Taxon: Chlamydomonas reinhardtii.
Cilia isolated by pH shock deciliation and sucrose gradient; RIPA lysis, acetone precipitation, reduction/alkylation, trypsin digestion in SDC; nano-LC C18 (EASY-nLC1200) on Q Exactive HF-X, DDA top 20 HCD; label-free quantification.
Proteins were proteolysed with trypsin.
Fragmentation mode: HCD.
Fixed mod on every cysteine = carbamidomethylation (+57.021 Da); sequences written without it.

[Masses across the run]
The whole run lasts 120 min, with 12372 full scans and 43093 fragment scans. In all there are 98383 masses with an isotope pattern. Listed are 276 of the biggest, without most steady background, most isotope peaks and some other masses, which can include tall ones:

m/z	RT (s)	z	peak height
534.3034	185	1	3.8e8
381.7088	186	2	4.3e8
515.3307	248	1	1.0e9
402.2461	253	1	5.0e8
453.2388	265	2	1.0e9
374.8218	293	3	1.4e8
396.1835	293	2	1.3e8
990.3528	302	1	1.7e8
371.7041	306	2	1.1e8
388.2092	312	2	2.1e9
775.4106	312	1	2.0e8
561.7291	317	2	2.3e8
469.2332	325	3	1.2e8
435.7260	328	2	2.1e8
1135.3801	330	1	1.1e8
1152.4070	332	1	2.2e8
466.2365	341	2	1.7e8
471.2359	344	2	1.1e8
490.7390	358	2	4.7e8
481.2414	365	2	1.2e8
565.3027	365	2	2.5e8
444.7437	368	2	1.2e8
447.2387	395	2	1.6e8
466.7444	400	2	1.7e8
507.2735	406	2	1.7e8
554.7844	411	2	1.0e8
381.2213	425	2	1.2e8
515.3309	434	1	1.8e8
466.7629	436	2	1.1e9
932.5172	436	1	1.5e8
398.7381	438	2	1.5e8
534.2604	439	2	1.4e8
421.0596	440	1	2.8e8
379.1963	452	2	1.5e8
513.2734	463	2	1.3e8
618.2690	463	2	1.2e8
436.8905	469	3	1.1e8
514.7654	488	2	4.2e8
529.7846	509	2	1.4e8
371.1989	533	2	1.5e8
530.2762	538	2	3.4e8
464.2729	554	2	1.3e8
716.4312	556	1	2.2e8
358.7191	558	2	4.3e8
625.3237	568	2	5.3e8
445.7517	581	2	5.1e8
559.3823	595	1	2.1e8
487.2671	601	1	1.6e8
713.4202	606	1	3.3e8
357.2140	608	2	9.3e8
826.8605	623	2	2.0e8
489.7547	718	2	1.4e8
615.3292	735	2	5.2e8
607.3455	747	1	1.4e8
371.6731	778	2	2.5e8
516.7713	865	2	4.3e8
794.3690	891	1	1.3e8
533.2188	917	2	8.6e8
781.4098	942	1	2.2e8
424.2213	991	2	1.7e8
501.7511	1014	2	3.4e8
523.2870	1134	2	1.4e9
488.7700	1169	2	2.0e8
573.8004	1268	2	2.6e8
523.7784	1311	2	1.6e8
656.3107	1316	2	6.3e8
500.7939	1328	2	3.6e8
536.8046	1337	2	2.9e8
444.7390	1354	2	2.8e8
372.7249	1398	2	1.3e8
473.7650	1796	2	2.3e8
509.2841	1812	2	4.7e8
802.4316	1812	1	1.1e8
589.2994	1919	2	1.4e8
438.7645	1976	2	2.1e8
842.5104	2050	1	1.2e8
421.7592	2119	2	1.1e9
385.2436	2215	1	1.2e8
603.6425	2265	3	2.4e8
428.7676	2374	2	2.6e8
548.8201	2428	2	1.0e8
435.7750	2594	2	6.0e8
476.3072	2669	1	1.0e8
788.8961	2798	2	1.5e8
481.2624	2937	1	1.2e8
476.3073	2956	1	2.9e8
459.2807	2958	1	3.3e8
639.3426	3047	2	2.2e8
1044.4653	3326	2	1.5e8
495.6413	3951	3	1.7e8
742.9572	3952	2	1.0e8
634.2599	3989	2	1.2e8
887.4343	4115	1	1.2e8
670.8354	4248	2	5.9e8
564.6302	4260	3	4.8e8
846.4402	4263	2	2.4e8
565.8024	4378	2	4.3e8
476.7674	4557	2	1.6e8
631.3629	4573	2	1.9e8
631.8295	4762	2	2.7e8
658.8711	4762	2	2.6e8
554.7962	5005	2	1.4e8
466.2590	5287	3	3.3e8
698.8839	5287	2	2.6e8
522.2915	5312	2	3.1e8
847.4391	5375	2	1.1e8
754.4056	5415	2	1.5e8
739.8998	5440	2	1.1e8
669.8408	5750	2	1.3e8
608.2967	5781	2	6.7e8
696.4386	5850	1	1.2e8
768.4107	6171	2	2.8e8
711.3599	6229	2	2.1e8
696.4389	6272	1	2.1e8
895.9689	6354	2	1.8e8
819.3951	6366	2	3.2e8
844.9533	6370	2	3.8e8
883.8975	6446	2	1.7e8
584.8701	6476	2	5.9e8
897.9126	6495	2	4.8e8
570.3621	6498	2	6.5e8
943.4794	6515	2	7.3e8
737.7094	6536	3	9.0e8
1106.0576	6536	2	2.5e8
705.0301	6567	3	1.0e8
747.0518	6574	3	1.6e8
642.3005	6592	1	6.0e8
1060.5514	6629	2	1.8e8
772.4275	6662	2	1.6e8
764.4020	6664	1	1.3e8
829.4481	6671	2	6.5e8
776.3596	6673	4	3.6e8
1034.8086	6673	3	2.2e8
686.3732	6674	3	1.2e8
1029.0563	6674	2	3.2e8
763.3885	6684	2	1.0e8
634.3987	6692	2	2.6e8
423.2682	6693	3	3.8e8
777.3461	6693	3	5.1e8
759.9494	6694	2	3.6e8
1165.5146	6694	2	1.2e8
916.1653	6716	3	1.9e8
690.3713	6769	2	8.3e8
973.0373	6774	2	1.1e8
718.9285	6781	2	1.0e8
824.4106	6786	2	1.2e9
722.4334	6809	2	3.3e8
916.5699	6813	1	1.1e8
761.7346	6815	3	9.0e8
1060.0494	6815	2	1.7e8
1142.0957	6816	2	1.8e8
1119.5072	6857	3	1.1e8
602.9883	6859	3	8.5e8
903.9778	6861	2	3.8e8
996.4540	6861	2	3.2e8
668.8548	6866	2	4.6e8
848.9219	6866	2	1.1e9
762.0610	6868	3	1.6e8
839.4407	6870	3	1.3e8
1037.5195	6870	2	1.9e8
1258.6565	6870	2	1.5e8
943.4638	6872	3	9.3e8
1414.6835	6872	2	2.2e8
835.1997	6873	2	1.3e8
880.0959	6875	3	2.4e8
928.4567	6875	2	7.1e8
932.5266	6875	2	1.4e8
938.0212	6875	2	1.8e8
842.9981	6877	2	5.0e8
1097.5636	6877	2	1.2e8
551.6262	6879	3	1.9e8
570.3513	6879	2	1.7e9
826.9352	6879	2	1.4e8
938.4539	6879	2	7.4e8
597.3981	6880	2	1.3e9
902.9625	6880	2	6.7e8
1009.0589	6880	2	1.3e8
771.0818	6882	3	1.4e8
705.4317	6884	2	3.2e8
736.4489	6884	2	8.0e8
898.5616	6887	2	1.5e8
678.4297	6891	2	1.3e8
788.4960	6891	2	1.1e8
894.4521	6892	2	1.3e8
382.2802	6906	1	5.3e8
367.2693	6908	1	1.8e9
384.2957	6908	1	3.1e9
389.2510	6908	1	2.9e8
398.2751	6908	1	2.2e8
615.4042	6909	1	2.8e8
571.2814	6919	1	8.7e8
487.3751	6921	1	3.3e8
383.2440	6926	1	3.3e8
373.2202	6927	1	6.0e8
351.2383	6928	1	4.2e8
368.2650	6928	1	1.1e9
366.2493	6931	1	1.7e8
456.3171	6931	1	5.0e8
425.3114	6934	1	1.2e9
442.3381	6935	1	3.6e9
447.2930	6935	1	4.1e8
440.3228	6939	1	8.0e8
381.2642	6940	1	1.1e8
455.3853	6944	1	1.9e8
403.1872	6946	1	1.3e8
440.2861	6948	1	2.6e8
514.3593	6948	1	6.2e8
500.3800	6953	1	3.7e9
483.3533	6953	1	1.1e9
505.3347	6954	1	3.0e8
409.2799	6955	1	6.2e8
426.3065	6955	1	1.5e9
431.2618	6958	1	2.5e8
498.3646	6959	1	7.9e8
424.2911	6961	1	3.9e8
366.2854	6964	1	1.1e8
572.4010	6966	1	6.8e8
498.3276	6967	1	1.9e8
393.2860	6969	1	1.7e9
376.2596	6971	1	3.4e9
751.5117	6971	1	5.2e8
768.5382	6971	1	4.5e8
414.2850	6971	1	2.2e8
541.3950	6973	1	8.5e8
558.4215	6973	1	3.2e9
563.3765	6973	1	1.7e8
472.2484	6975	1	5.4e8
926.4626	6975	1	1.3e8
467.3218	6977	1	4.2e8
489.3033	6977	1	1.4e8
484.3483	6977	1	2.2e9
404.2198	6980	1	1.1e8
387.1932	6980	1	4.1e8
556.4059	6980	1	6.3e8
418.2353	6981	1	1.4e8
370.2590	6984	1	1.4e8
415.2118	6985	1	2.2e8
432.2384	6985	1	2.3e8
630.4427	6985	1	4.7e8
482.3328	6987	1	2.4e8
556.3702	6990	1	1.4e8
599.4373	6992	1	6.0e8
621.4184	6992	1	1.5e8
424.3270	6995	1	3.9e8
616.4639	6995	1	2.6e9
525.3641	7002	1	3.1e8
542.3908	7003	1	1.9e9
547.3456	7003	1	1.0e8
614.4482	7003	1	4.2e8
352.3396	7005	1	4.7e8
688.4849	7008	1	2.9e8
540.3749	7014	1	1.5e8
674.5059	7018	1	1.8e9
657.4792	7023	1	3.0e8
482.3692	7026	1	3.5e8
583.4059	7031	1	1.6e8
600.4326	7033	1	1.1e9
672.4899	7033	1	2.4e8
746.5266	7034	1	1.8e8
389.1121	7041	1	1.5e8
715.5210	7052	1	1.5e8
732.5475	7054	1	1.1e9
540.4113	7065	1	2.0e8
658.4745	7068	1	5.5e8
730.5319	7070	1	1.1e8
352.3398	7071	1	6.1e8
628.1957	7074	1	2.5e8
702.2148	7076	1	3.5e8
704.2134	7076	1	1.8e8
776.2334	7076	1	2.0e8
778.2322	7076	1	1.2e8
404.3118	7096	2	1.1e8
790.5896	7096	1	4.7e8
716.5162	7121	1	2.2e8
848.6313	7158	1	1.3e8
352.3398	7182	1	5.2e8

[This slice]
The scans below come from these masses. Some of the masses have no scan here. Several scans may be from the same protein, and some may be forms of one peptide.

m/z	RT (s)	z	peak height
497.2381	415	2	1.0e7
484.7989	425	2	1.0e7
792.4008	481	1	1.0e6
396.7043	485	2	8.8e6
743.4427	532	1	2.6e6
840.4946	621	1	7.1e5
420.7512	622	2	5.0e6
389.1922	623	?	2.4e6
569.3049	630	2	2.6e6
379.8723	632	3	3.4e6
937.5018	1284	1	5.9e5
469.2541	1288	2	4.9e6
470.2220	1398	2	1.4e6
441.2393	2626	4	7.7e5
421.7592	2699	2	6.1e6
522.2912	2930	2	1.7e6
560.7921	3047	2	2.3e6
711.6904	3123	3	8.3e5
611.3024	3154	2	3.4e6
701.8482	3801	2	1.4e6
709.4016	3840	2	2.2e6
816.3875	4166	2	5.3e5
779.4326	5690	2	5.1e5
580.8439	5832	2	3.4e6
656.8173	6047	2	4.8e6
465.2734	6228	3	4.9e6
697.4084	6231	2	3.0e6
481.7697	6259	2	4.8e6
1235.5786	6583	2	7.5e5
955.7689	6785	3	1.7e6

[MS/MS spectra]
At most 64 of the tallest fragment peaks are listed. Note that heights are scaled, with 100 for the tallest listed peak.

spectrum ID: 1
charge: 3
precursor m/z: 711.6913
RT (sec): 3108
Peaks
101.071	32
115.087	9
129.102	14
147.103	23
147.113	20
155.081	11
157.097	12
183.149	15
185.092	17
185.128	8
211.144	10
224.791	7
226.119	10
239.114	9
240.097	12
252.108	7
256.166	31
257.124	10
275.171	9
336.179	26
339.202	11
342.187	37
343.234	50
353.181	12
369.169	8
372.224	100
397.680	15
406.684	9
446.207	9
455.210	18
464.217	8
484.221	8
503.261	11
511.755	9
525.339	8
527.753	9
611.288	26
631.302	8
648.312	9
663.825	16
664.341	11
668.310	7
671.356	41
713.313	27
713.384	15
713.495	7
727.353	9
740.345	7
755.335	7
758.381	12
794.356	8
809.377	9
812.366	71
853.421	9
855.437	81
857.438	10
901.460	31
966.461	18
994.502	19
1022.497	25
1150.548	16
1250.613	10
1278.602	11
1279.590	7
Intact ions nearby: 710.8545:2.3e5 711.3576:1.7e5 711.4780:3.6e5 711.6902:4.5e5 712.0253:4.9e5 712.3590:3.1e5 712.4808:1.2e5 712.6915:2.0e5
Peptide call: RGQPGDGSGPLQQPSPAMPGAK
Confidence in the match: 99%
Runners-up: nothing close
Protein: cGMP-dependent protein kinase (CPKG1, Q695H0)
Identified fragments: 147.11 -> y1, 275.17 -> y3, 372.22 -> y4, 503.26 -> y5, 671.36 -> y7, 336.18 -> y7^2, 758.38 -> y8, 855.44 -> y9, 342.19 -> b3, 611.29 -> b6, 668.31 -> b7, 755.34 -> b8, 812.37 -> b9, 406.68 -> b9^2, 455.21 -> b10^2, 1022.50 -> b11, 511.76 -> b11^2, 1150.55 -> b12, 1278.60 -> b13, 129.10 -> y1-H2O, 966.46 -> y10-NH3, 369.17 -> b8-H2O^2, 794.36 -> b9-H2O, 397.68 -> b9-H2O^2, 446.21 -> b10-H2O^2, 631.30 -> b13-NH3^2, 994.50 -> a11, 1250.61 -> a13, 155.08 -> PG internal, 157.10 -> PS-CO internal, 183.15 -> PL-CO internal, 185.09 -> PS internal, 211.14 -> PL internal, 226.12 -> QP internal, 257.12 -> QQ internal, 339.20 -> PLQ internal, 353.18 -> PSPA internal, 484.22 -> PSPAM internal, 101.07 -> immonium Q

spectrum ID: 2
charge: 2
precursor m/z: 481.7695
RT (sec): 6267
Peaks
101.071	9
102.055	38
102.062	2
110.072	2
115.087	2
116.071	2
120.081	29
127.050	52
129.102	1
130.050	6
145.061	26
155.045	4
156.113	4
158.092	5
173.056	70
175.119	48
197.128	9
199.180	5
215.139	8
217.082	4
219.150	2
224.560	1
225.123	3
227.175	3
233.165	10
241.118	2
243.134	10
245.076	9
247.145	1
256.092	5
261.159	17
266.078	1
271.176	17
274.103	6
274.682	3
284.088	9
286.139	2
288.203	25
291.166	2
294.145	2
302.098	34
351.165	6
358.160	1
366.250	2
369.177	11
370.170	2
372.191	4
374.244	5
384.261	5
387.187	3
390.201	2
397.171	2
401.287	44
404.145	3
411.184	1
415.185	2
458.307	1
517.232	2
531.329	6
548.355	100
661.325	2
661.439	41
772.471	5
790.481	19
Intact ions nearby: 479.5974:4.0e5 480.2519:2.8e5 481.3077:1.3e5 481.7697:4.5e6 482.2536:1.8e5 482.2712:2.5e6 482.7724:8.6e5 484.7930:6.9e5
Peptide call: GDELFLIR
Confidence in the match: 99%
Runners-up: nothing close
Protein: cGMP-dependent protein kinase (CPKG1, Q695H0)
Identified fragments: 175.12 -> y1, 288.20 -> y2, 401.29 -> y3, 548.36 -> y4, 274.68 -> y4^2, 661.44 -> y5, 790.48 -> y6, 173.06 -> b2, 302.10 -> b3, 415.19 -> b4, 158.09 -> y1-NH3, 271.18 -> y2-NH3, 384.26 -> y3-NH3, 531.33 -> y4-NH3, 772.47 -> y6-H2O, 155.05 -> b2-H2O, 284.09 -> b3-H2O, 397.17 -> b4-H2O, 145.06 -> a2, 274.10 -> a3, 387.19 -> a4, 199.18 -> LI-CO internal, 215.14 -> EL-CO internal, 217.08 -> DE-CO internal, 225.12 -> EL-H2O internal, 227.18 -> LI internal, 233.17 -> LF-CO internal, 243.13 -> EL internal, 245.08 -> DE internal, 261.16 -> LF internal, 358.16 -> DEL internal, 372.19 -> ELF-H2O internal, 374.24 -> LFL internal, 390.20 -> ELF internal, 102.06 -> immonium E, 120.08 -> immonium F

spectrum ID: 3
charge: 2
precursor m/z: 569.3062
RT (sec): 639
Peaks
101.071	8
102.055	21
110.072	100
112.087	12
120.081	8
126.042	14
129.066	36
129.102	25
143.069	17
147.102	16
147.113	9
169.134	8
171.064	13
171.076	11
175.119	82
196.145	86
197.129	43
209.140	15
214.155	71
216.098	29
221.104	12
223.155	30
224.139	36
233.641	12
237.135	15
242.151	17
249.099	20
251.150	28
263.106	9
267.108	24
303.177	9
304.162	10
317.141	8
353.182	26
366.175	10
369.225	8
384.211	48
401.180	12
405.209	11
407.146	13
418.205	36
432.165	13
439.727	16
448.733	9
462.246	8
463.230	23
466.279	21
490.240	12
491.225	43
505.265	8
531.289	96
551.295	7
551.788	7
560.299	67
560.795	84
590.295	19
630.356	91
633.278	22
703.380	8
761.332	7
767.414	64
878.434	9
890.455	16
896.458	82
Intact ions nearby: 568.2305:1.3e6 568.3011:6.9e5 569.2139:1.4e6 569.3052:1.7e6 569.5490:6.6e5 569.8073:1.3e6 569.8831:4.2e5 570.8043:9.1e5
Peptide call: QIEHVINER
Confidence in the match: 99%
Runners-up: nothing close
Protein: cGMP-dependent protein kinase (CPKG1, Q695H0)
Identified fragments: 175.12 -> y1, 304.16 -> y2, 418.21 -> y3, 531.29 -> y4, 630.36 -> y5, 767.41 -> y6, 384.21 -> y6^2, 896.46 -> y7, 448.73 -> y7^2, 242.15 -> b2, 401.18 -> y3-NH3, 439.73 -> y7-H2O^2, 224.14 -> b2-H2O, 353.18 -> b3-H2O, 490.24 -> b4-H2O, 491.23 -> b4-NH3, 590.30 -> b5-NH3, 703.38 -> b6-NH3, 101.07 -> a1, 214.16 -> a2, 560.30 -> prec-H2O^2, 560.80 -> prec-NH3^2, 209.14 -> HV-CO internal, 237.14 -> HV internal, 249.10 -> EH-H2O internal, 267.11 -> EH internal, 366.18 -> EHV internal, 102.06 -> immonium E, 110.07 -> immonium H, 112.09 -> immonium R-NH3

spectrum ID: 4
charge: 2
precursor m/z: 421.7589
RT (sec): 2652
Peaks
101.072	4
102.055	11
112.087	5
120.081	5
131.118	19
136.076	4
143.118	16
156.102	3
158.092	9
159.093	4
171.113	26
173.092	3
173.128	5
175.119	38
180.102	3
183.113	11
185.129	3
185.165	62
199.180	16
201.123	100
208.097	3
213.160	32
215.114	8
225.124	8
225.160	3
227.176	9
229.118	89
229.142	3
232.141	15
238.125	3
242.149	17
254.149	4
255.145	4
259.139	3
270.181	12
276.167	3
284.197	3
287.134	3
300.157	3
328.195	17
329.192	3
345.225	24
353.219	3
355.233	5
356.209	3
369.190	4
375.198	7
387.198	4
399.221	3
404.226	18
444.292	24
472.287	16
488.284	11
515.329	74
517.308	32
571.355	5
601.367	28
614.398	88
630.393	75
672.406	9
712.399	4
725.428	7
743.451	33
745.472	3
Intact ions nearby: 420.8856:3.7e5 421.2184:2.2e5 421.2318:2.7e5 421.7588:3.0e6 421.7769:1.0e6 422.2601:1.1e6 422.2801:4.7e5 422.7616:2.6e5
Peptide call: VEVAVLGR
Confidence in the match: 99%
Runners-up: nothing close
Protein: cGMP-dependent protein kinase (CPKG1, Q695H0)
Identified fragments: 175.12 -> y1, 232.14 -> y2, 345.23 -> y3, 444.29 -> y4, 515.33 -> y5, 614.40 -> y6, 229.12 -> b2, 399.22 -> b4, 158.09 -> y1-NH3, 215.11 -> y2-NH3, 328.20 -> y3-NH3, 725.43 -> y7-H2O, 201.12 -> a2, 143.12 -> VA-CO internal, 171.11 -> VA internal, 185.17 -> VL-CO internal, 213.16 -> VL internal, 270.18 -> VAV internal, 284.20 -> AVL internal, 300.16 -> EVA internal, 102.06 -> immonium E, 112.09 -> immonium R-NH3

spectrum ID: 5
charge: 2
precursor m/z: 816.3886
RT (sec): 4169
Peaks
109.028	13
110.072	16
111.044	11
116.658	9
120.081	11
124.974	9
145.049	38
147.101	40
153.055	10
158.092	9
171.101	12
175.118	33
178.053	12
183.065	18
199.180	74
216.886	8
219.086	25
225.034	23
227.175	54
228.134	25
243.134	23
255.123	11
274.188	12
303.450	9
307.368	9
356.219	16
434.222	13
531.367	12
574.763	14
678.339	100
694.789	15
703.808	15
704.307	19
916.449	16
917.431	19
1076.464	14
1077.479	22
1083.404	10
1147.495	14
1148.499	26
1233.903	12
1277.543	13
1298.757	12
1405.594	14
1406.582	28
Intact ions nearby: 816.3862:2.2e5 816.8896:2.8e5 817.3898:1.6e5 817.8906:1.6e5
Peptide call: ILEEACTHPFCVR
Confidence in the match: 99%
Runners-up: nothing close
Protein: cGMP-dependent protein kinase (CPKG1, Q695H0)
Identified fragments: 175.12 -> y1, 274.19 -> y2, 434.22 -> y3, 678.34 -> y5, 916.45 -> y7, 1076.46 -> y8, 1147.50 -> y9, 1405.59 -> y11, 227.18 -> b2, 356.22 -> b3, 158.09 -> y1-NH3, 694.79 -> y11-NH3^2, 199.18 -> a2, 243.13 -> LE internal, 110.07 -> immonium H, 120.08 -> immonium F

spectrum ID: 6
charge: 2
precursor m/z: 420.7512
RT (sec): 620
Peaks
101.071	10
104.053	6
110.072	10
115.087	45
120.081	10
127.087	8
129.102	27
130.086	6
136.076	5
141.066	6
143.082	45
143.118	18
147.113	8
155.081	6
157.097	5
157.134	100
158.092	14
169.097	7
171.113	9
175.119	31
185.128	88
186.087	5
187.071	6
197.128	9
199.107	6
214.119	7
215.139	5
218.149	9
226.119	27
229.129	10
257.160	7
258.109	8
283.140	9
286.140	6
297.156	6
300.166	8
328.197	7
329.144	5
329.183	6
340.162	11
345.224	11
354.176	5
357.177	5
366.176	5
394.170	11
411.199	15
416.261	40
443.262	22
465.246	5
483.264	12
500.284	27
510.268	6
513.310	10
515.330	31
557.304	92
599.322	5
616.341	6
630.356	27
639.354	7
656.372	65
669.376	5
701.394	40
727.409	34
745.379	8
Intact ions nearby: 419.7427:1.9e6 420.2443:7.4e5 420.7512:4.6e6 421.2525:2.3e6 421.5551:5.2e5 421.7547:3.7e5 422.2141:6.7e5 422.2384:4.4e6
Peptide call: LAVGGPQAK
Confidence in the match: 99%
Runners-up: nothing close
Protein: cGMP-dependent protein kinase (CPKG1, Q695H0)
Identified fragments: 147.11 -> y1, 218.15 -> y2, 443.26 -> y4, 500.28 -> y5, 557.30 -> y6, 656.37 -> y7, 727.41 -> y8, 185.13 -> b2, 129.10 -> y1-H2O, 130.09 -> y1-NH3, 328.20 -> y3-H2O, 329.18 -> y3-NH3, 157.13 -> a2, 127.09 -> GP-CO internal, 143.12 -> AV-CO internal, 155.08 -> GP internal, 157.10 -> VG internal, 171.11 -> AV internal, 214.12 -> VGG internal, 226.12 -> PQ internal, 283.14 -> GPQ internal, 297.16 -> PQA internal, 340.16 -> GGPQ internal, 354.18 -> GPQA internal, 101.07 -> immonium Q

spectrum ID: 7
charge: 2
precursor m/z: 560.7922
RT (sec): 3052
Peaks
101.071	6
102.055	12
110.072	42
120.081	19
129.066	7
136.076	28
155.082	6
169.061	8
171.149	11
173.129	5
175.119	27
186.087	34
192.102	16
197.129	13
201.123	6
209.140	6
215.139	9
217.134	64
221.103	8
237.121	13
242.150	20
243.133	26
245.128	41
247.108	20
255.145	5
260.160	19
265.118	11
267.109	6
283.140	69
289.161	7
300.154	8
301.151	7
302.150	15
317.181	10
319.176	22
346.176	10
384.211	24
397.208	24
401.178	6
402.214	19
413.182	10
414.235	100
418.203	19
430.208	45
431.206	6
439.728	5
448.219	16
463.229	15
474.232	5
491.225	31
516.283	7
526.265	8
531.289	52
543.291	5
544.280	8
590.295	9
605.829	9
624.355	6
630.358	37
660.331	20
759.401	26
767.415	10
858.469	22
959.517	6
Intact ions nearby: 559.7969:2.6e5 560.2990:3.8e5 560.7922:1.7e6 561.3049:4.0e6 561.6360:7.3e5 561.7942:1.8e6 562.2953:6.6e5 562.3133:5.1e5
Compared with scan 3, the neutral mass is about 17.03 Da lighter. The peaks in common include that scan's y1, y3, y4, y5, y6 and y6^2.
Peptide call: [Gln->pyro-Glu]-QIEHVINER
Confidence in the match: 99%
Runners-up: nothing close
Protein: cGMP-dependent protein kinase (CPKG1, Q695H0)
Identified fragments: 175.12 -> y1, 418.20 -> y3, 531.29 -> y4, 630.36 -> y5, 767.42 -> y6, 384.21 -> y6^2, 491.23 -> b4, 590.30 -> b5, 401.18 -> y3-NH3, 439.73 -> y7-H2O^2, 197.13 -> a2, 463.23 -> a4, 101.07 -> immonium Q, 102.06 -> immonium E, 110.07 -> immonium H

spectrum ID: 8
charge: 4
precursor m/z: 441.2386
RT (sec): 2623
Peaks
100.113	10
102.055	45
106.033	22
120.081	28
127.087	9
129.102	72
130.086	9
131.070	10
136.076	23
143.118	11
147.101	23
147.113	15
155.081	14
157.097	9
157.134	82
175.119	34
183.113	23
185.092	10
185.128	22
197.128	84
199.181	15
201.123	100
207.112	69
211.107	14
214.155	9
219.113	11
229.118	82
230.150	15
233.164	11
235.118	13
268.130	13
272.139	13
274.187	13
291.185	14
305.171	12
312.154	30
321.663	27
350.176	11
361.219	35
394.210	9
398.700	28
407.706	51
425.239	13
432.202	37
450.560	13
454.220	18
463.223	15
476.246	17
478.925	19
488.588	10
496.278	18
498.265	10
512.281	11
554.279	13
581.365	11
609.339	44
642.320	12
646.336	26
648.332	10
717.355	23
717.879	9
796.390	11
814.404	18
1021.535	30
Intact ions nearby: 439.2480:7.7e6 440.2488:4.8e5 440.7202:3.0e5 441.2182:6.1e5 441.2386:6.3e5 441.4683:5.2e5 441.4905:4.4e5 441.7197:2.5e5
Peptide call: VEVPSTKPSEVPHVEK
Confidence in the match: 90%
Runners-up: nothing close
Protein: cGMP-dependent protein kinase (CPKG1, Q695H0)
Identified fragments: 147.11 -> y1, 609.34 -> y5, 305.17 -> y5^2, 1021.54 -> y9, 717.88 -> y13^2, 478.93 -> y13^3, 229.12 -> b2, 425.24 -> b4, 129.10 -> y1-H2O, 130.09 -> y1-NH3, 211.11 -> b2-H2O, 201.12 -> a2, 102.06 -> immonium E

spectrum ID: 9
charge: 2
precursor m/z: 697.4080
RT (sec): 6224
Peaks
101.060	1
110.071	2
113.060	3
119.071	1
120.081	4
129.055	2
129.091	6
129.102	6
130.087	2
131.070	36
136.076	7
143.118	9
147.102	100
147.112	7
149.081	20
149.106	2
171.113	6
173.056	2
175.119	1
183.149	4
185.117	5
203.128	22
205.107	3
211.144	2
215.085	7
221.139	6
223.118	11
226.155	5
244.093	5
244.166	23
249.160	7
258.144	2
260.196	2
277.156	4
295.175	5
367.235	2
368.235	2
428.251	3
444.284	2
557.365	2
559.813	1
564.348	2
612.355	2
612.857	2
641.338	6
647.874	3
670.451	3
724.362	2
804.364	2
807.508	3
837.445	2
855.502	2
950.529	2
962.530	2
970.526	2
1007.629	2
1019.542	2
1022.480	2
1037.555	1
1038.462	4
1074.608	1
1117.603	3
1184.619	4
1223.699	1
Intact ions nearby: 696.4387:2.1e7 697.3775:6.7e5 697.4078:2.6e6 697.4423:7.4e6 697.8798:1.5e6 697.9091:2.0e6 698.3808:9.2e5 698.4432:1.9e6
Peptide call: VASESLHLLSLPK
Confidence in the match: 99%
Runners-up: nothing close
Protein: cGMP-dependent protein kinase (CPKG1, Q695H0)
Identified fragments: 147.11 -> y1, 244.17 -> y2, 444.28 -> y4, 557.37 -> y5, 670.45 -> y6, 807.51 -> y7, 1007.63 -> y9, 1223.70 -> y11, 612.36 -> y11^2, 647.87 -> y12^2, 171.11 -> b2, 258.14 -> b3, 724.36 -> b7, 837.45 -> b8, 950.53 -> b9, 1037.56 -> b10, 129.10 -> y1-H2O, 130.09 -> y1-NH3, 226.16 -> y2-H2O, 1019.54 -> b10-H2O, 143.12 -> a2, 110.07 -> immonium H, 612.86 -> y11^2 13C

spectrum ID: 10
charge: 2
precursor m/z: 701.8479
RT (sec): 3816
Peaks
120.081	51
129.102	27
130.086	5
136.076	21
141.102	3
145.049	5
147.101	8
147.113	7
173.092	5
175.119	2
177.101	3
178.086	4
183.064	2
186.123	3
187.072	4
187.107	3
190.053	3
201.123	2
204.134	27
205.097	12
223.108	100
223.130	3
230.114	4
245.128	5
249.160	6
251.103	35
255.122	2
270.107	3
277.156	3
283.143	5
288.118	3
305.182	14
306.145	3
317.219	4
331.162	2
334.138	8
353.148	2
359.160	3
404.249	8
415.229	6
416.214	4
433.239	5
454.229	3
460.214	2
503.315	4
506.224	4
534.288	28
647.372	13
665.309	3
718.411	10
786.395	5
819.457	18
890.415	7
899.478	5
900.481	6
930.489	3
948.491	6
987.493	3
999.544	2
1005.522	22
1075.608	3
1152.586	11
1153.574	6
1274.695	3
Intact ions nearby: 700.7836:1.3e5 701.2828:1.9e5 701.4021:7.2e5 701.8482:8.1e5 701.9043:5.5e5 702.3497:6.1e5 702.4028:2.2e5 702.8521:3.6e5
Peptide call: SYFGETAITQTGK
Confidence in the match: 99%
Runners-up: nothing close
Protein: cGMP-dependent protein kinase (CPKG1, Q695H0)
Identified fragments: 147.11 -> y1, 204.13 -> y2, 305.18 -> y3, 433.24 -> y4, 534.29 -> y5, 647.37 -> y6, 718.41 -> y7, 819.46 -> y8, 948.49 -> y9, 1005.52 -> y10, 1152.59 -> y11, 251.10 -> b2, 129.10 -> y1-H2O, 130.09 -> y1-NH3, 186.12 -> y2-H2O, 187.11 -> y2-NH3, 415.23 -> y4-H2O, 416.21 -> y4-NH3, 930.49 -> y9-H2O, 223.11 -> a2, 173.09 -> TA internal, 177.10 -> FG-CO internal, 187.07 -> GE internal, 205.10 -> FG internal, 230.11 -> TQ internal, 270.11 -> GET-H2O internal, 288.12 -> GET internal, 331.16 -> TQT internal, 334.14 -> FGE internal, 120.08 -> immonium F, 136.08 -> immonium Y

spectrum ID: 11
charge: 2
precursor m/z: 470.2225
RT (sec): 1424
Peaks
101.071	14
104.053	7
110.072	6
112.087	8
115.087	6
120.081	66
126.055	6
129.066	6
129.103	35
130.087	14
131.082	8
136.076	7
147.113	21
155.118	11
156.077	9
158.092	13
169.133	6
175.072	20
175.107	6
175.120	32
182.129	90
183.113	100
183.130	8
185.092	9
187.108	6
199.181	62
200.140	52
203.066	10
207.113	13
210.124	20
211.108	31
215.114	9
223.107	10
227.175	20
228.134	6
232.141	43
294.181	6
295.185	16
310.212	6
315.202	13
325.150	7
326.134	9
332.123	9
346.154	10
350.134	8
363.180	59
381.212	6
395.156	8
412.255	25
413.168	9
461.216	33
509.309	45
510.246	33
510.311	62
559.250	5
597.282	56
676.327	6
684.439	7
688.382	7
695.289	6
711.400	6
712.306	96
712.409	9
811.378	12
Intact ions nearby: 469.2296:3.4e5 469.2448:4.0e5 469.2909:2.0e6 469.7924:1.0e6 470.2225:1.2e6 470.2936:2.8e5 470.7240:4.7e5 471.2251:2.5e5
Peptide call: QVDSFMGR
Confidence in the match: 99%
Runners-up: nothing close
Protein: cGMP-dependent protein kinase (CPKG1, Q695H0)
Identified fragments: 175.12 -> y1, 232.14 -> y2, 363.18 -> y3, 510.25 -> y4, 597.28 -> y5, 712.31 -> y6, 811.38 -> y7, 228.13 -> b2, 158.09 -> y1-NH3, 215.11 -> y2-NH3, 346.15 -> y3-NH3, 695.29 -> y6-NH3, 210.12 -> b2-H2O, 211.11 -> b2-NH3, 325.15 -> b3-H2O, 326.13 -> b3-NH3, 413.17 -> b4-NH3, 559.25 -> b5-H2O, 101.07 -> a1, 200.14 -> a2, 461.22 -> prec-H2O^2, 175.07 -> DS-CO internal, 203.07 -> DS internal, 332.12 -> DSF-H2O internal, 350.13 -> DSF internal, 104.05 -> immonium M, 112.09 -> immonium R-NH3, 120.08 -> immonium F
Apparently also in the isolation window: LLTTPPPAK (2+, m/z 469.29): 147.11 -> y1, 227.18 -> b2, 315.20 -> y3, 412.26 -> y4, 509.31 -> y5, 711.40 -> y7

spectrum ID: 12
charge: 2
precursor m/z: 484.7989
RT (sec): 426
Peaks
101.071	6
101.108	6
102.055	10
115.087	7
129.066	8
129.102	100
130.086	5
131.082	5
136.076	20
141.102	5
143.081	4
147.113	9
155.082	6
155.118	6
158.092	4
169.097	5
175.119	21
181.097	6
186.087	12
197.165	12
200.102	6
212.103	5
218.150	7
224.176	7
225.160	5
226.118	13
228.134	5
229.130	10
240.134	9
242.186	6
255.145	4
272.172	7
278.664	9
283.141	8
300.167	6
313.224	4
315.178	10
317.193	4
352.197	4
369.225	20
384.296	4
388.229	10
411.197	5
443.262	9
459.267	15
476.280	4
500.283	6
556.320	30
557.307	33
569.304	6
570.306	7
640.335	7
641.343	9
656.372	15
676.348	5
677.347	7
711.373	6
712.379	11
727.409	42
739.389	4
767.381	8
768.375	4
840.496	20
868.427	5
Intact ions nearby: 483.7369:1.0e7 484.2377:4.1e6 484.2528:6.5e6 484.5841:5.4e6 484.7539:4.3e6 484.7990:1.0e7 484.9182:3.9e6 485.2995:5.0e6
Relative to scan 6, this peptide measures about 128.10 Da heavier. Recurring here: scan 6's y1, y2, y4, y5, y6, y7 and y8. Moved by the same mass: that scan's b2 to 313.22 (b3 here).
Peptide call: KLAVGGPQAK
Confidence in the match: 99%
Runners-up: nothing close
Protein: cGMP-dependent protein kinase (CPKG1, Q695H0)
Identified fragments: 147.11 -> y1, 218.15 -> y2, 443.26 -> y4, 500.28 -> y5, 557.31 -> y6, 656.37 -> y7, 727.41 -> y8, 840.50 -> y9, 242.19 -> b2, 313.22 -> b3, 129.10 -> y1-H2O, 130.09 -> y1-NH3, 224.18 -> b2-H2O, 225.16 -> b2-NH3, 101.11 -> a1, 476.28 -> prec-NH3^2, 212.10 -> GGP internal, 228.13 -> AVG internal, 283.14 -> GPQ internal, 101.07 -> immonium Q
Apparently also in the isolation window: SARPPGSNEPAAAAR (3+, m/z 484.59): 175.12 -> y1, 315.18 -> b3, 317.19 -> y3, 388.23 -> y4, 459.27 -> y5, 556.32 -> y6, 767.38 -> b8

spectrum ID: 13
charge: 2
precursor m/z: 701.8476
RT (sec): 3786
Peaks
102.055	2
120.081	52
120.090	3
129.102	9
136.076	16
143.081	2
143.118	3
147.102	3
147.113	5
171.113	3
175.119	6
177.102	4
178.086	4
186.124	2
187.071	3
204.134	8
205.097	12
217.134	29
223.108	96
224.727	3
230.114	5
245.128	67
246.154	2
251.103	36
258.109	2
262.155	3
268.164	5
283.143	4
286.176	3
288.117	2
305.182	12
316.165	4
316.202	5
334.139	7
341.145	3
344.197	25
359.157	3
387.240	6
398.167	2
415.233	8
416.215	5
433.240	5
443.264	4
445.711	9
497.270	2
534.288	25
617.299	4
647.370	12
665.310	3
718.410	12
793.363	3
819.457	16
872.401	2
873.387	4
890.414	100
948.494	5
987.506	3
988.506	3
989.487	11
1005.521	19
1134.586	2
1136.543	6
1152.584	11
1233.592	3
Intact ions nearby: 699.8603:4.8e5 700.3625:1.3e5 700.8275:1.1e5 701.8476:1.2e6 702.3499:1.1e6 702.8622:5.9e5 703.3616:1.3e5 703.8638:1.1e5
The same precursor as scan 10. Recurring here: scan 10's y4, y5, y6, y7, y8, y9, y10 and y11.
Peptide call: SYFGETAITQTGK
Confidence in the match: 99%
Runners-up: nothing close
Protein: cGMP-dependent protein kinase (CPKG1, Q695H0)
Identified fragments: 147.11 -> y1, 204.13 -> y2, 305.18 -> y3, 433.24 -> y4, 534.29 -> y5, 647.37 -> y6, 718.41 -> y7, 819.46 -> y8, 948.49 -> y9, 1005.52 -> y10, 1152.58 -> y11, 251.10 -> b2, 398.17 -> b3, 129.10 -> y1-H2O, 186.12 -> y2-H2O, 415.23 -> y4-H2O, 416.22 -> y4-NH3, 987.51 -> y10-H2O, 1134.59 -> y11-H2O, 223.11 -> a2, 177.10 -> FG-CO internal, 187.07 -> GE internal, 205.10 -> FG internal, 230.11 -> TQ internal, 268.16 -> TAI-H2O internal, 286.18 -> TAI internal, 288.12 -> GET internal, 334.14 -> FGE internal, 359.16 -> GETA internal, 102.06 -> immonium E, 120.08 -> immonium F, 136.08 -> immonium Y, 988.51 -> y10-H2O 13C

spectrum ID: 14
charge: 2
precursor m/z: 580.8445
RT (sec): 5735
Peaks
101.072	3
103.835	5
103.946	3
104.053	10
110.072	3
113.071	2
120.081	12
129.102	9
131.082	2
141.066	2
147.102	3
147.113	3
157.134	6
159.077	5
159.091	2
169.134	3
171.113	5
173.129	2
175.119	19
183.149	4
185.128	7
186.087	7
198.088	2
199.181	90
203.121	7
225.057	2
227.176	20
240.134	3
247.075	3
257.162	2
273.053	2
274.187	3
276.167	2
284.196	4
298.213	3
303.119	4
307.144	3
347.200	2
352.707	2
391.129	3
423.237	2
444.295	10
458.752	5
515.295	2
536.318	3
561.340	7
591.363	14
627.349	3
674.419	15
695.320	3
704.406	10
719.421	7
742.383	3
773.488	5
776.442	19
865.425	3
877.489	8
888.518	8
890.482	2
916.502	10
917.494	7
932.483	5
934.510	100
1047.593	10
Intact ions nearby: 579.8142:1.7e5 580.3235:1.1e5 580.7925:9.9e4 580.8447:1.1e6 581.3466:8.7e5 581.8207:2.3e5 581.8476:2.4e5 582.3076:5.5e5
Peptide call: IIGTGQFGLVR
Confidence in the match: 99%
Runners-up: nothing close
Protein: cGMP-dependent protein kinase (CPKG1, Q695H0)
Identified fragments: 175.12 -> y1, 274.19 -> y2, 444.30 -> y4, 591.36 -> y5, 719.42 -> y6, 776.44 -> y7, 877.49 -> y8, 934.51 -> y9, 1047.59 -> y10, 227.18 -> b2, 284.20 -> b3, 257.16 -> y2-NH3, 916.50 -> y9-H2O, 917.49 -> y9-NH3, 458.75 -> y9-H2O^2, 515.30 -> y10-H2O^2, 199.18 -> a2, 131.08 -> GT-CO internal, 141.07 -> GT-H2O internal, 159.08 -> GT internal, 171.11 -> IG internal, 186.09 -> GQ internal, 101.07 -> immonium Q, 120.08 -> immonium F

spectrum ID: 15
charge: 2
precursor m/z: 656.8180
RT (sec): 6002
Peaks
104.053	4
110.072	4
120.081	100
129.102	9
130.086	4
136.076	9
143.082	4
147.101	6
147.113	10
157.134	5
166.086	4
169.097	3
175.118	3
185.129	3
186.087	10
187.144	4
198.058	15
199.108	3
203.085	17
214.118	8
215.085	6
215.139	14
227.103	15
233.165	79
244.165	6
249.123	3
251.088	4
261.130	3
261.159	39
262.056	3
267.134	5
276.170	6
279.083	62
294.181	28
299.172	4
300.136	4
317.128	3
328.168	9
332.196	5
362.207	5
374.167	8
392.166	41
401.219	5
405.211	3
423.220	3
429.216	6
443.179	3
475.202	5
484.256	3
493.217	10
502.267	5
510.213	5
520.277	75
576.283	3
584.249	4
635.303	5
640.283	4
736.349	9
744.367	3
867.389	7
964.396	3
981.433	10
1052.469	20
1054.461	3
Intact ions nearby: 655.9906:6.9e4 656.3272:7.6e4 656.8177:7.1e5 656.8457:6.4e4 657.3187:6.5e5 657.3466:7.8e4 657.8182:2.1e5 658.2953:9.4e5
Peptide call: FLANMTDPEFK
Confidence in the match: 99%
Runners-up: nothing close
Protein: cGMP-dependent protein kinase (CPKG1, Q695H0)
Identified fragments: 147.11 -> y1, 294.18 -> y2, 423.22 -> y3, 520.28 -> y4, 635.30 -> y5, 736.35 -> y6, 867.39 -> y7, 981.43 -> y8, 1052.47 -> y9, 261.16 -> b2, 332.20 -> b3, 129.10 -> y1-H2O, 130.09 -> y1-NH3, 276.17 -> y2-H2O, 405.21 -> y3-H2O, 502.27 -> y4-H2O, 429.22 -> b4-NH3, 233.17 -> a2, 157.13 -> LA-CO internal, 185.13 -> LA internal, 186.09 -> AN internal, 199.11 -> PE-CO internal, 227.10 -> PE internal, 299.17 -> LAN internal, 317.13 -> ANM internal, 443.18 -> TDPE internal, 104.05 -> immonium M, 120.08 -> immonium F

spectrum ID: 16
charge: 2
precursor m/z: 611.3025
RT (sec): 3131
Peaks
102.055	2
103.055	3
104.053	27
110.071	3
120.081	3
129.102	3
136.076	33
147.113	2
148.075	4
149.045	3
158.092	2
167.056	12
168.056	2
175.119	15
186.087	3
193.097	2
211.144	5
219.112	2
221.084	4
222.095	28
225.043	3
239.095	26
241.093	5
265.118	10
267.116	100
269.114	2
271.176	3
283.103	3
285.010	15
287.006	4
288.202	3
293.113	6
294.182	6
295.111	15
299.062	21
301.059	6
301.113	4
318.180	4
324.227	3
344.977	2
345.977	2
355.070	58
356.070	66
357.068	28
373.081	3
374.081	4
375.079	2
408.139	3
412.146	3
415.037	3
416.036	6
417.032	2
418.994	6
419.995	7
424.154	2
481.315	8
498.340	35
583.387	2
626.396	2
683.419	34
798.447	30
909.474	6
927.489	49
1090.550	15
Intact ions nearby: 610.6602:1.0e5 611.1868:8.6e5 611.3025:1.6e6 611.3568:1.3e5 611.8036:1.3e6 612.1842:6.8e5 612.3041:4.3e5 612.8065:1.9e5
Peptide call: MYEDGQPLIR
Confidence in the match: 99%
Runners-up: nothing close
Protein: cGMP-dependent protein kinase (CPKG1, Q695H0)
Identified fragments: 175.12 -> y1, 288.20 -> y2, 498.34 -> y4, 626.40 -> y5, 683.42 -> y6, 798.45 -> y7, 927.49 -> y8, 1090.55 -> y9, 295.11 -> b2, 424.15 -> b3, 158.09 -> y1-NH3, 271.18 -> y2-NH3, 481.32 -> y4-NH3, 909.47 -> y8-H2O, 267.12 -> a2, 186.09 -> GQ internal, 211.14 -> PL internal, 265.12 -> YE-CO internal, 293.11 -> YE internal, 301.11 -> DGQ internal, 324.23 -> PLI internal, 408.14 -> YED internal, 102.06 -> immonium E, 104.05 -> immonium M, 136.08 -> immonium Y

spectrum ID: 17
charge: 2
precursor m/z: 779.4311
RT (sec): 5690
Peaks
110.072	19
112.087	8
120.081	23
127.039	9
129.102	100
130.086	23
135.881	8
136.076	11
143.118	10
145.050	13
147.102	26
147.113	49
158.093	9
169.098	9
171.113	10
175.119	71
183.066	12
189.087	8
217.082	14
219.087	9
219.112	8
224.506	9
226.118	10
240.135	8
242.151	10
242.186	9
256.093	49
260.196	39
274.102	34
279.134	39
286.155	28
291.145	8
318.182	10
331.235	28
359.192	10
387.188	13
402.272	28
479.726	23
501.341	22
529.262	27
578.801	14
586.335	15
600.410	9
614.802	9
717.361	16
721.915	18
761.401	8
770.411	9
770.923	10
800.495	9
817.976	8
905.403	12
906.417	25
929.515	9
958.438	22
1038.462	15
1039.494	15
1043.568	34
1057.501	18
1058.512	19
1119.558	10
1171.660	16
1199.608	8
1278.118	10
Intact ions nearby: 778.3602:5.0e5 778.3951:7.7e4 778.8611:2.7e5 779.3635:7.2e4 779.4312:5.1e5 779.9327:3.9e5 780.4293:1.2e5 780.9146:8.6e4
Peptide call: DTGLKNEEAVVAALK
Confidence in the match: 99%
Runners-up: nothing close
Protein: cGMP-dependent protein kinase (CPKG1, Q695H0)
Identified fragments: 147.11 -> y1, 260.20 -> y2, 331.24 -> y3, 402.27 -> y4, 501.34 -> y5, 600.41 -> y6, 800.50 -> y8, 929.52 -> y9, 1043.57 -> y10, 1171.66 -> y11, 586.34 -> y11^2, 721.92 -> y14^2, 217.08 -> b2, 274.10 -> b3, 387.19 -> b4, 958.44 -> b9, 479.73 -> b9^2, 1057.50 -> b10, 529.26 -> b10^2, 578.80 -> b11^2, 129.10 -> y1-H2O, 130.09 -> y1-NH3, 242.19 -> y2-H2O, 256.09 -> b3-H2O, 1039.49 -> b10-H2O, 189.09 -> a2, 359.19 -> a4, 770.41 -> prec-H2O^2, 770.92 -> prec-NH3^2, 143.12 -> GL-CO internal, 171.11 -> GL internal, 242.15 -> VAA internal, 1058.51 -> b10 13C

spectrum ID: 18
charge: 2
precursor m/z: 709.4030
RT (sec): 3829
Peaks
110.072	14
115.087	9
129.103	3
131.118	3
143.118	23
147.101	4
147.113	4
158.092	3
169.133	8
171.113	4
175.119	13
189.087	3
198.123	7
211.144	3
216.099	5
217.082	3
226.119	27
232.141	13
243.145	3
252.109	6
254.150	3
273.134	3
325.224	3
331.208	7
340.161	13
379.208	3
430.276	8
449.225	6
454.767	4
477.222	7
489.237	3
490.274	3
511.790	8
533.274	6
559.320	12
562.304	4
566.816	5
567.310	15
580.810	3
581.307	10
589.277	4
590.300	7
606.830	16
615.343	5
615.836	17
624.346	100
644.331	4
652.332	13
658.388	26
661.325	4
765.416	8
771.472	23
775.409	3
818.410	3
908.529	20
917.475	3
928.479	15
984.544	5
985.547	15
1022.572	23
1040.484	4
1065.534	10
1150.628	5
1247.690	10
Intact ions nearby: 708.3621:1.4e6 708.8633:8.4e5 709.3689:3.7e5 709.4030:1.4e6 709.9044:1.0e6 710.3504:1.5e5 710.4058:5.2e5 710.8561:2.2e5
Peptide call: GIPQNHLVEVVGR
Confidence in the match: 99%
Runners-up: nothing close
Protein: cGMP-dependent protein kinase (CPKG1, Q695H0)
Identified fragments: 175.12 -> y1, 232.14 -> y2, 331.21 -> y3, 430.28 -> y4, 559.32 -> y5, 658.39 -> y6, 771.47 -> y7, 908.53 -> y8, 454.77 -> y8^2, 1022.57 -> y9, 511.79 -> y9^2, 1150.63 -> y10, 1247.69 -> y11, 624.35 -> y11^2, 171.11 -> b2, 158.09 -> y1-NH3, 566.82 -> y10-H2O^2, 567.31 -> y10-NH3^2, 615.34 -> y11-H2O^2, 615.84 -> y11-NH3^2, 143.12 -> a2, 198.12 -> PQ-CO internal, 211.14 -> IP internal, 226.12 -> PQ internal, 252.11 -> NH internal, 340.16 -> PQN internal, 477.22 -> PQNH internal, 590.30 -> PQNHL internal, 110.07 -> immonium H

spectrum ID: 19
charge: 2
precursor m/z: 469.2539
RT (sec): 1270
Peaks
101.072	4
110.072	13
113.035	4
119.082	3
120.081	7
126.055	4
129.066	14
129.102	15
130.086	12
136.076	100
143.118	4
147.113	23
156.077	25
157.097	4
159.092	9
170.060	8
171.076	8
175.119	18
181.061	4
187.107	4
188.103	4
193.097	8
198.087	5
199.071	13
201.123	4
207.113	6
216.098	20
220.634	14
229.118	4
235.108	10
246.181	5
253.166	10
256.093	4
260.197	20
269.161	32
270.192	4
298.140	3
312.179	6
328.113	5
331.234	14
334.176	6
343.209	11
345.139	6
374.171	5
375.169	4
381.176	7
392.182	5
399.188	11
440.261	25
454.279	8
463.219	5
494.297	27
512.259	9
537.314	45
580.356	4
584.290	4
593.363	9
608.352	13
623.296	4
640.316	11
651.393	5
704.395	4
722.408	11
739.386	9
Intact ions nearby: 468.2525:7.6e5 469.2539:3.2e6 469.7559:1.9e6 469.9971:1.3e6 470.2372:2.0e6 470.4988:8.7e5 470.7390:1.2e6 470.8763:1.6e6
Peptide call: TNEVYALK
Confidence in the match: 99%
Runners-up: nothing close
Protein: cGMP-dependent protein kinase (CPKG1, Q695H0)
Identified fragments: 147.11 -> y1, 260.20 -> y2, 331.23 -> y3, 494.30 -> y4, 593.36 -> y5, 722.41 -> y6, 216.10 -> b2, 345.14 -> b3, 129.10 -> y1-H2O, 130.09 -> y1-NH3, 704.40 -> y6-H2O, 198.09 -> b2-H2O, 199.07 -> b2-NH3, 328.11 -> b3-NH3, 188.10 -> a2, 334.18 -> VYA internal, 374.17 -> EVY-H2O internal, 392.18 -> EVY internal, 463.22 -> EVYA internal, 136.08 -> immonium Y

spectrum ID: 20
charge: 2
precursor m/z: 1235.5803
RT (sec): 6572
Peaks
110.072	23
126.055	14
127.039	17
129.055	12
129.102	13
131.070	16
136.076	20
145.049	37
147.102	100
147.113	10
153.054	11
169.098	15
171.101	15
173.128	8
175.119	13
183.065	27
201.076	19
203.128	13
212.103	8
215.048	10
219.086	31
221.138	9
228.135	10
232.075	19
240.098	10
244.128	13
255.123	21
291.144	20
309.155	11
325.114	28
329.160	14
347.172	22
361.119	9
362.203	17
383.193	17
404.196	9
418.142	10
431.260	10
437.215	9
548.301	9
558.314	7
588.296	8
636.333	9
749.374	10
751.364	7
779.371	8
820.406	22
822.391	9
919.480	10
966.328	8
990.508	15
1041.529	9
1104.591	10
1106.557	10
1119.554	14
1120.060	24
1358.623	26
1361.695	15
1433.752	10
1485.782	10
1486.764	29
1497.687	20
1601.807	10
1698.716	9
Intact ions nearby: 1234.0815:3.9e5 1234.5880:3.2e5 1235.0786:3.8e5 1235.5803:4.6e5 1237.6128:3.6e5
Peptide call: ACEQTDYNPGEVIAVANSSVTNK via the M+3 peak
Confidence in the match: 90%
Runners-up: nothing close
Protein: cGMP-dependent protein kinase (CPKG1, Q695H0)
Identified fragments: 147.11 -> y1, 362.20 -> y3, 548.30 -> y5, 749.37 -> y7, 820.41 -> y8, 919.48 -> y9, 990.51 -> y10, 1485.78 -> y15, 232.08 -> b2, 361.12 -> b3, 129.10 -> y1-H2O, 244.13 -> y2-NH3, 136.08 -> immonium Y

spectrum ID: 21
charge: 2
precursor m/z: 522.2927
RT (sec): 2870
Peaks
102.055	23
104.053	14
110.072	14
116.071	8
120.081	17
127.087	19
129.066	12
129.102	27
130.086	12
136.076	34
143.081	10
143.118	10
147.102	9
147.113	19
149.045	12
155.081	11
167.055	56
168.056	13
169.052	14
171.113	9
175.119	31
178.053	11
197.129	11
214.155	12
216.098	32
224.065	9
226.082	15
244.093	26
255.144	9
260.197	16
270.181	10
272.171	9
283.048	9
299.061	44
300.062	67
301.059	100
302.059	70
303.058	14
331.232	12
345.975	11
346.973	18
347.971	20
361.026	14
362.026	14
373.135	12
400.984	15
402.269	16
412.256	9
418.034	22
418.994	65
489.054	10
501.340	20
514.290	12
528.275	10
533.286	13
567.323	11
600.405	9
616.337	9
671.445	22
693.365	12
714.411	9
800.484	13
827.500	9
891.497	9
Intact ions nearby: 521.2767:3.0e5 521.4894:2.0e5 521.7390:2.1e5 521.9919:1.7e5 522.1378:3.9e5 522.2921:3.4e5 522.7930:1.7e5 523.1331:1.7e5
Relative to scan 17, this peptide measures about 514.28 Da lighter. Recurring here: that scan's y1, y2, y3, y4, y5, y6 and y8.
Peptide call: NEEAVVAALK
Confidence in the match: 99%
Runners-up: nothing close
Protein: cGMP-dependent protein kinase (CPKG1, Q695H0)
Identified fragments: 147.11 -> y1, 260.20 -> y2, 331.23 -> y3, 402.27 -> y4, 501.34 -> y5, 600.41 -> y6, 671.45 -> y7, 800.48 -> y8, 244.09 -> b2, 373.14 -> b3, 129.10 -> y1-H2O, 130.09 -> y1-NH3, 226.08 -> b2-H2O, 216.10 -> a2, 102.06 -> immonium E

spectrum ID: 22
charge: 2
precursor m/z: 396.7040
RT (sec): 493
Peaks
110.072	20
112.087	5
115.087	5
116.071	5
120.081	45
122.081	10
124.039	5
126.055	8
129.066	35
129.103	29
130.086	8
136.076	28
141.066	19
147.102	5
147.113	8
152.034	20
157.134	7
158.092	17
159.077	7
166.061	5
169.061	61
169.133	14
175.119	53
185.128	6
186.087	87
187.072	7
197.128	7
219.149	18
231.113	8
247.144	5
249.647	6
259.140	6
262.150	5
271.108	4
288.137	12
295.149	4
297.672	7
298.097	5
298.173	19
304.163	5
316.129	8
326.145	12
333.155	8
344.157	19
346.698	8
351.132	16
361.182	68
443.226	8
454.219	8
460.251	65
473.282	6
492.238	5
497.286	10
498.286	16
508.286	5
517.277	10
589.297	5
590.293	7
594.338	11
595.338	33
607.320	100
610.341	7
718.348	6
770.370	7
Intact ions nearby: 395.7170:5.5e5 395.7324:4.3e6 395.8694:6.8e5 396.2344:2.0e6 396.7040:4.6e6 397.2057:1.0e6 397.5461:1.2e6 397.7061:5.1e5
Peptide call: GQFVGER
Confidence in the match: 99%
Runners-up: nothing close
Protein: cGMP-dependent protein kinase (CPKG1, Q695H0)
Identified fragments: 175.12 -> y1, 304.16 -> y2, 361.18 -> y3, 460.25 -> y4, 607.32 -> y5, 186.09 -> b2, 333.16 -> b3, 344.16 -> y3-NH3, 443.23 -> y4-NH3, 590.29 -> y5-NH3, 718.35 -> y6-NH3, 169.06 -> b2-NH3, 316.13 -> b3-NH3, 158.09 -> a2, 159.08 -> GE-CO internal, 187.07 -> GE internal, 219.15 -> FV-CO internal, 247.14 -> FV internal, 112.09 -> immonium R-NH3, 120.08 -> immonium F

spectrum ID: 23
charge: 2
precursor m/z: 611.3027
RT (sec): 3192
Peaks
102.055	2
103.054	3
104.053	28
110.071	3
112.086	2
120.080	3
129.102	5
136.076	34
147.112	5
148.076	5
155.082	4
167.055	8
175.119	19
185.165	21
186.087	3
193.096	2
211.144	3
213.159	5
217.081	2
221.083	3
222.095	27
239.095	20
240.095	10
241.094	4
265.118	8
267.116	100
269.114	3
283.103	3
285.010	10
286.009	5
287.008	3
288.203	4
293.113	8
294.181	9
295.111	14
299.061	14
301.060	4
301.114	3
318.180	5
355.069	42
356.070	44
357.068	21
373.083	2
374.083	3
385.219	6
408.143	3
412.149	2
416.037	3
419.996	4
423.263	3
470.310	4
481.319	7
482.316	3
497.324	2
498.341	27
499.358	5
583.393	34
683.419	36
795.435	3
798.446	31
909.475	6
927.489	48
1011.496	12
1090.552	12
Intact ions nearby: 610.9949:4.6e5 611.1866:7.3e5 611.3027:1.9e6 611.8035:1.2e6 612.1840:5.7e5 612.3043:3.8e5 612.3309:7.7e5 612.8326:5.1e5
The same precursor as scan 16. Recurring here: that scan's b2, y1, y2, y4, y6, y7, y8 and y9.
Peptide call: MYEDGQPLIR
Confidence in the match: 99%
Runners-up: nothing close
Protein: cGMP-dependent protein kinase (CPKG1, Q695H0)
Identified fragments: 175.12 -> y1, 288.20 -> y2, 498.34 -> y4, 683.42 -> y6, 798.45 -> y7, 927.49 -> y8, 1090.55 -> y9, 295.11 -> b2, 909.48 -> y8-H2O, 267.12 -> a2, 186.09 -> GQ internal, 211.14 -> PL internal, 265.12 -> YE-CO internal, 293.11 -> YE internal, 301.11 -> DGQ internal, 408.14 -> YED internal, 102.06 -> immonium E, 104.05 -> immonium M, 112.09 -> immonium R-NH3, 136.08 -> immonium Y

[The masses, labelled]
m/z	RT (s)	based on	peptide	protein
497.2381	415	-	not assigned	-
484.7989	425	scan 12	KLAVGGPQAK	CPKG1
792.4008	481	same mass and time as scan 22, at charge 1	GQFVGER	CPKG1
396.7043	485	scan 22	GQFVGER	CPKG1
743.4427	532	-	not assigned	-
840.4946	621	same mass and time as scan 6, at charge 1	LAVGGPQAK	CPKG1
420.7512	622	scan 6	LAVGGPQAK	CPKG1
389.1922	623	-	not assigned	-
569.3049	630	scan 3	QIEHVINER	CPKG1
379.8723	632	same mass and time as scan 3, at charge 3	QIEHVINER	CPKG1
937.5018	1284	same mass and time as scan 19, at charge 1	TNEVYALK	CPKG1
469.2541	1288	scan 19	TNEVYALK	CPKG1
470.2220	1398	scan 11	QVDSFMGR	CPKG1
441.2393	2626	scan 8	VEVPSTKPSEVPHVEK	CPKG1
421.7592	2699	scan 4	VEVAVLGR	CPKG1
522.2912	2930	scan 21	NEEAVVAALK	CPKG1
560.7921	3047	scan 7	[Gln->pyro-Glu]-QIEHVINER	CPKG1
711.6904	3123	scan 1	RGQPGDGSGPLQQPSPAMPGAK	CPKG1
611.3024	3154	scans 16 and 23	MYEDGQPLIR	CPKG1
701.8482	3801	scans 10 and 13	SYFGETAITQTGK	CPKG1
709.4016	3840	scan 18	GIPQNHLVEVVGR	CPKG1
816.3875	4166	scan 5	ILEEACTHPFCVR	CPKG1
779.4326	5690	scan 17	DTGLKNEEAVVAALK	CPKG1
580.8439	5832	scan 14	IIGTGQFGLVR	CPKG1
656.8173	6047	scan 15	FLANMTDPEFK	CPKG1
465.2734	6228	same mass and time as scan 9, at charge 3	VASESLHLLSLPK	CPKG1
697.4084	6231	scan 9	VASESLHLLSLPK	CPKG1
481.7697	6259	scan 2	GDELFLIR	CPKG1
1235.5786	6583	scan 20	ACEQTDYNPGEVIAVANSSVTNK via the M+3 peak	CPKG1
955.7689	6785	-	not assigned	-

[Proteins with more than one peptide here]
- Scans 1, 2, 3, 4, 5, 6, 7, 8, 9, 10, 11, 12, 13, 14, 15, 16, 17, 18, 19, 20, 21, 22 and 23: 20 peptides of cGMP-dependent protein kinase (CPKG1, Q695H0). These scans cover residues 43-58, 64-85, 107-116, 169-181, 322-331, 336-343, 359-373, 495-507, 514-526, 528-550, 554-564, 569-591, 708-718, 725-732, 744-752 and 754-766 of its 1027 residues.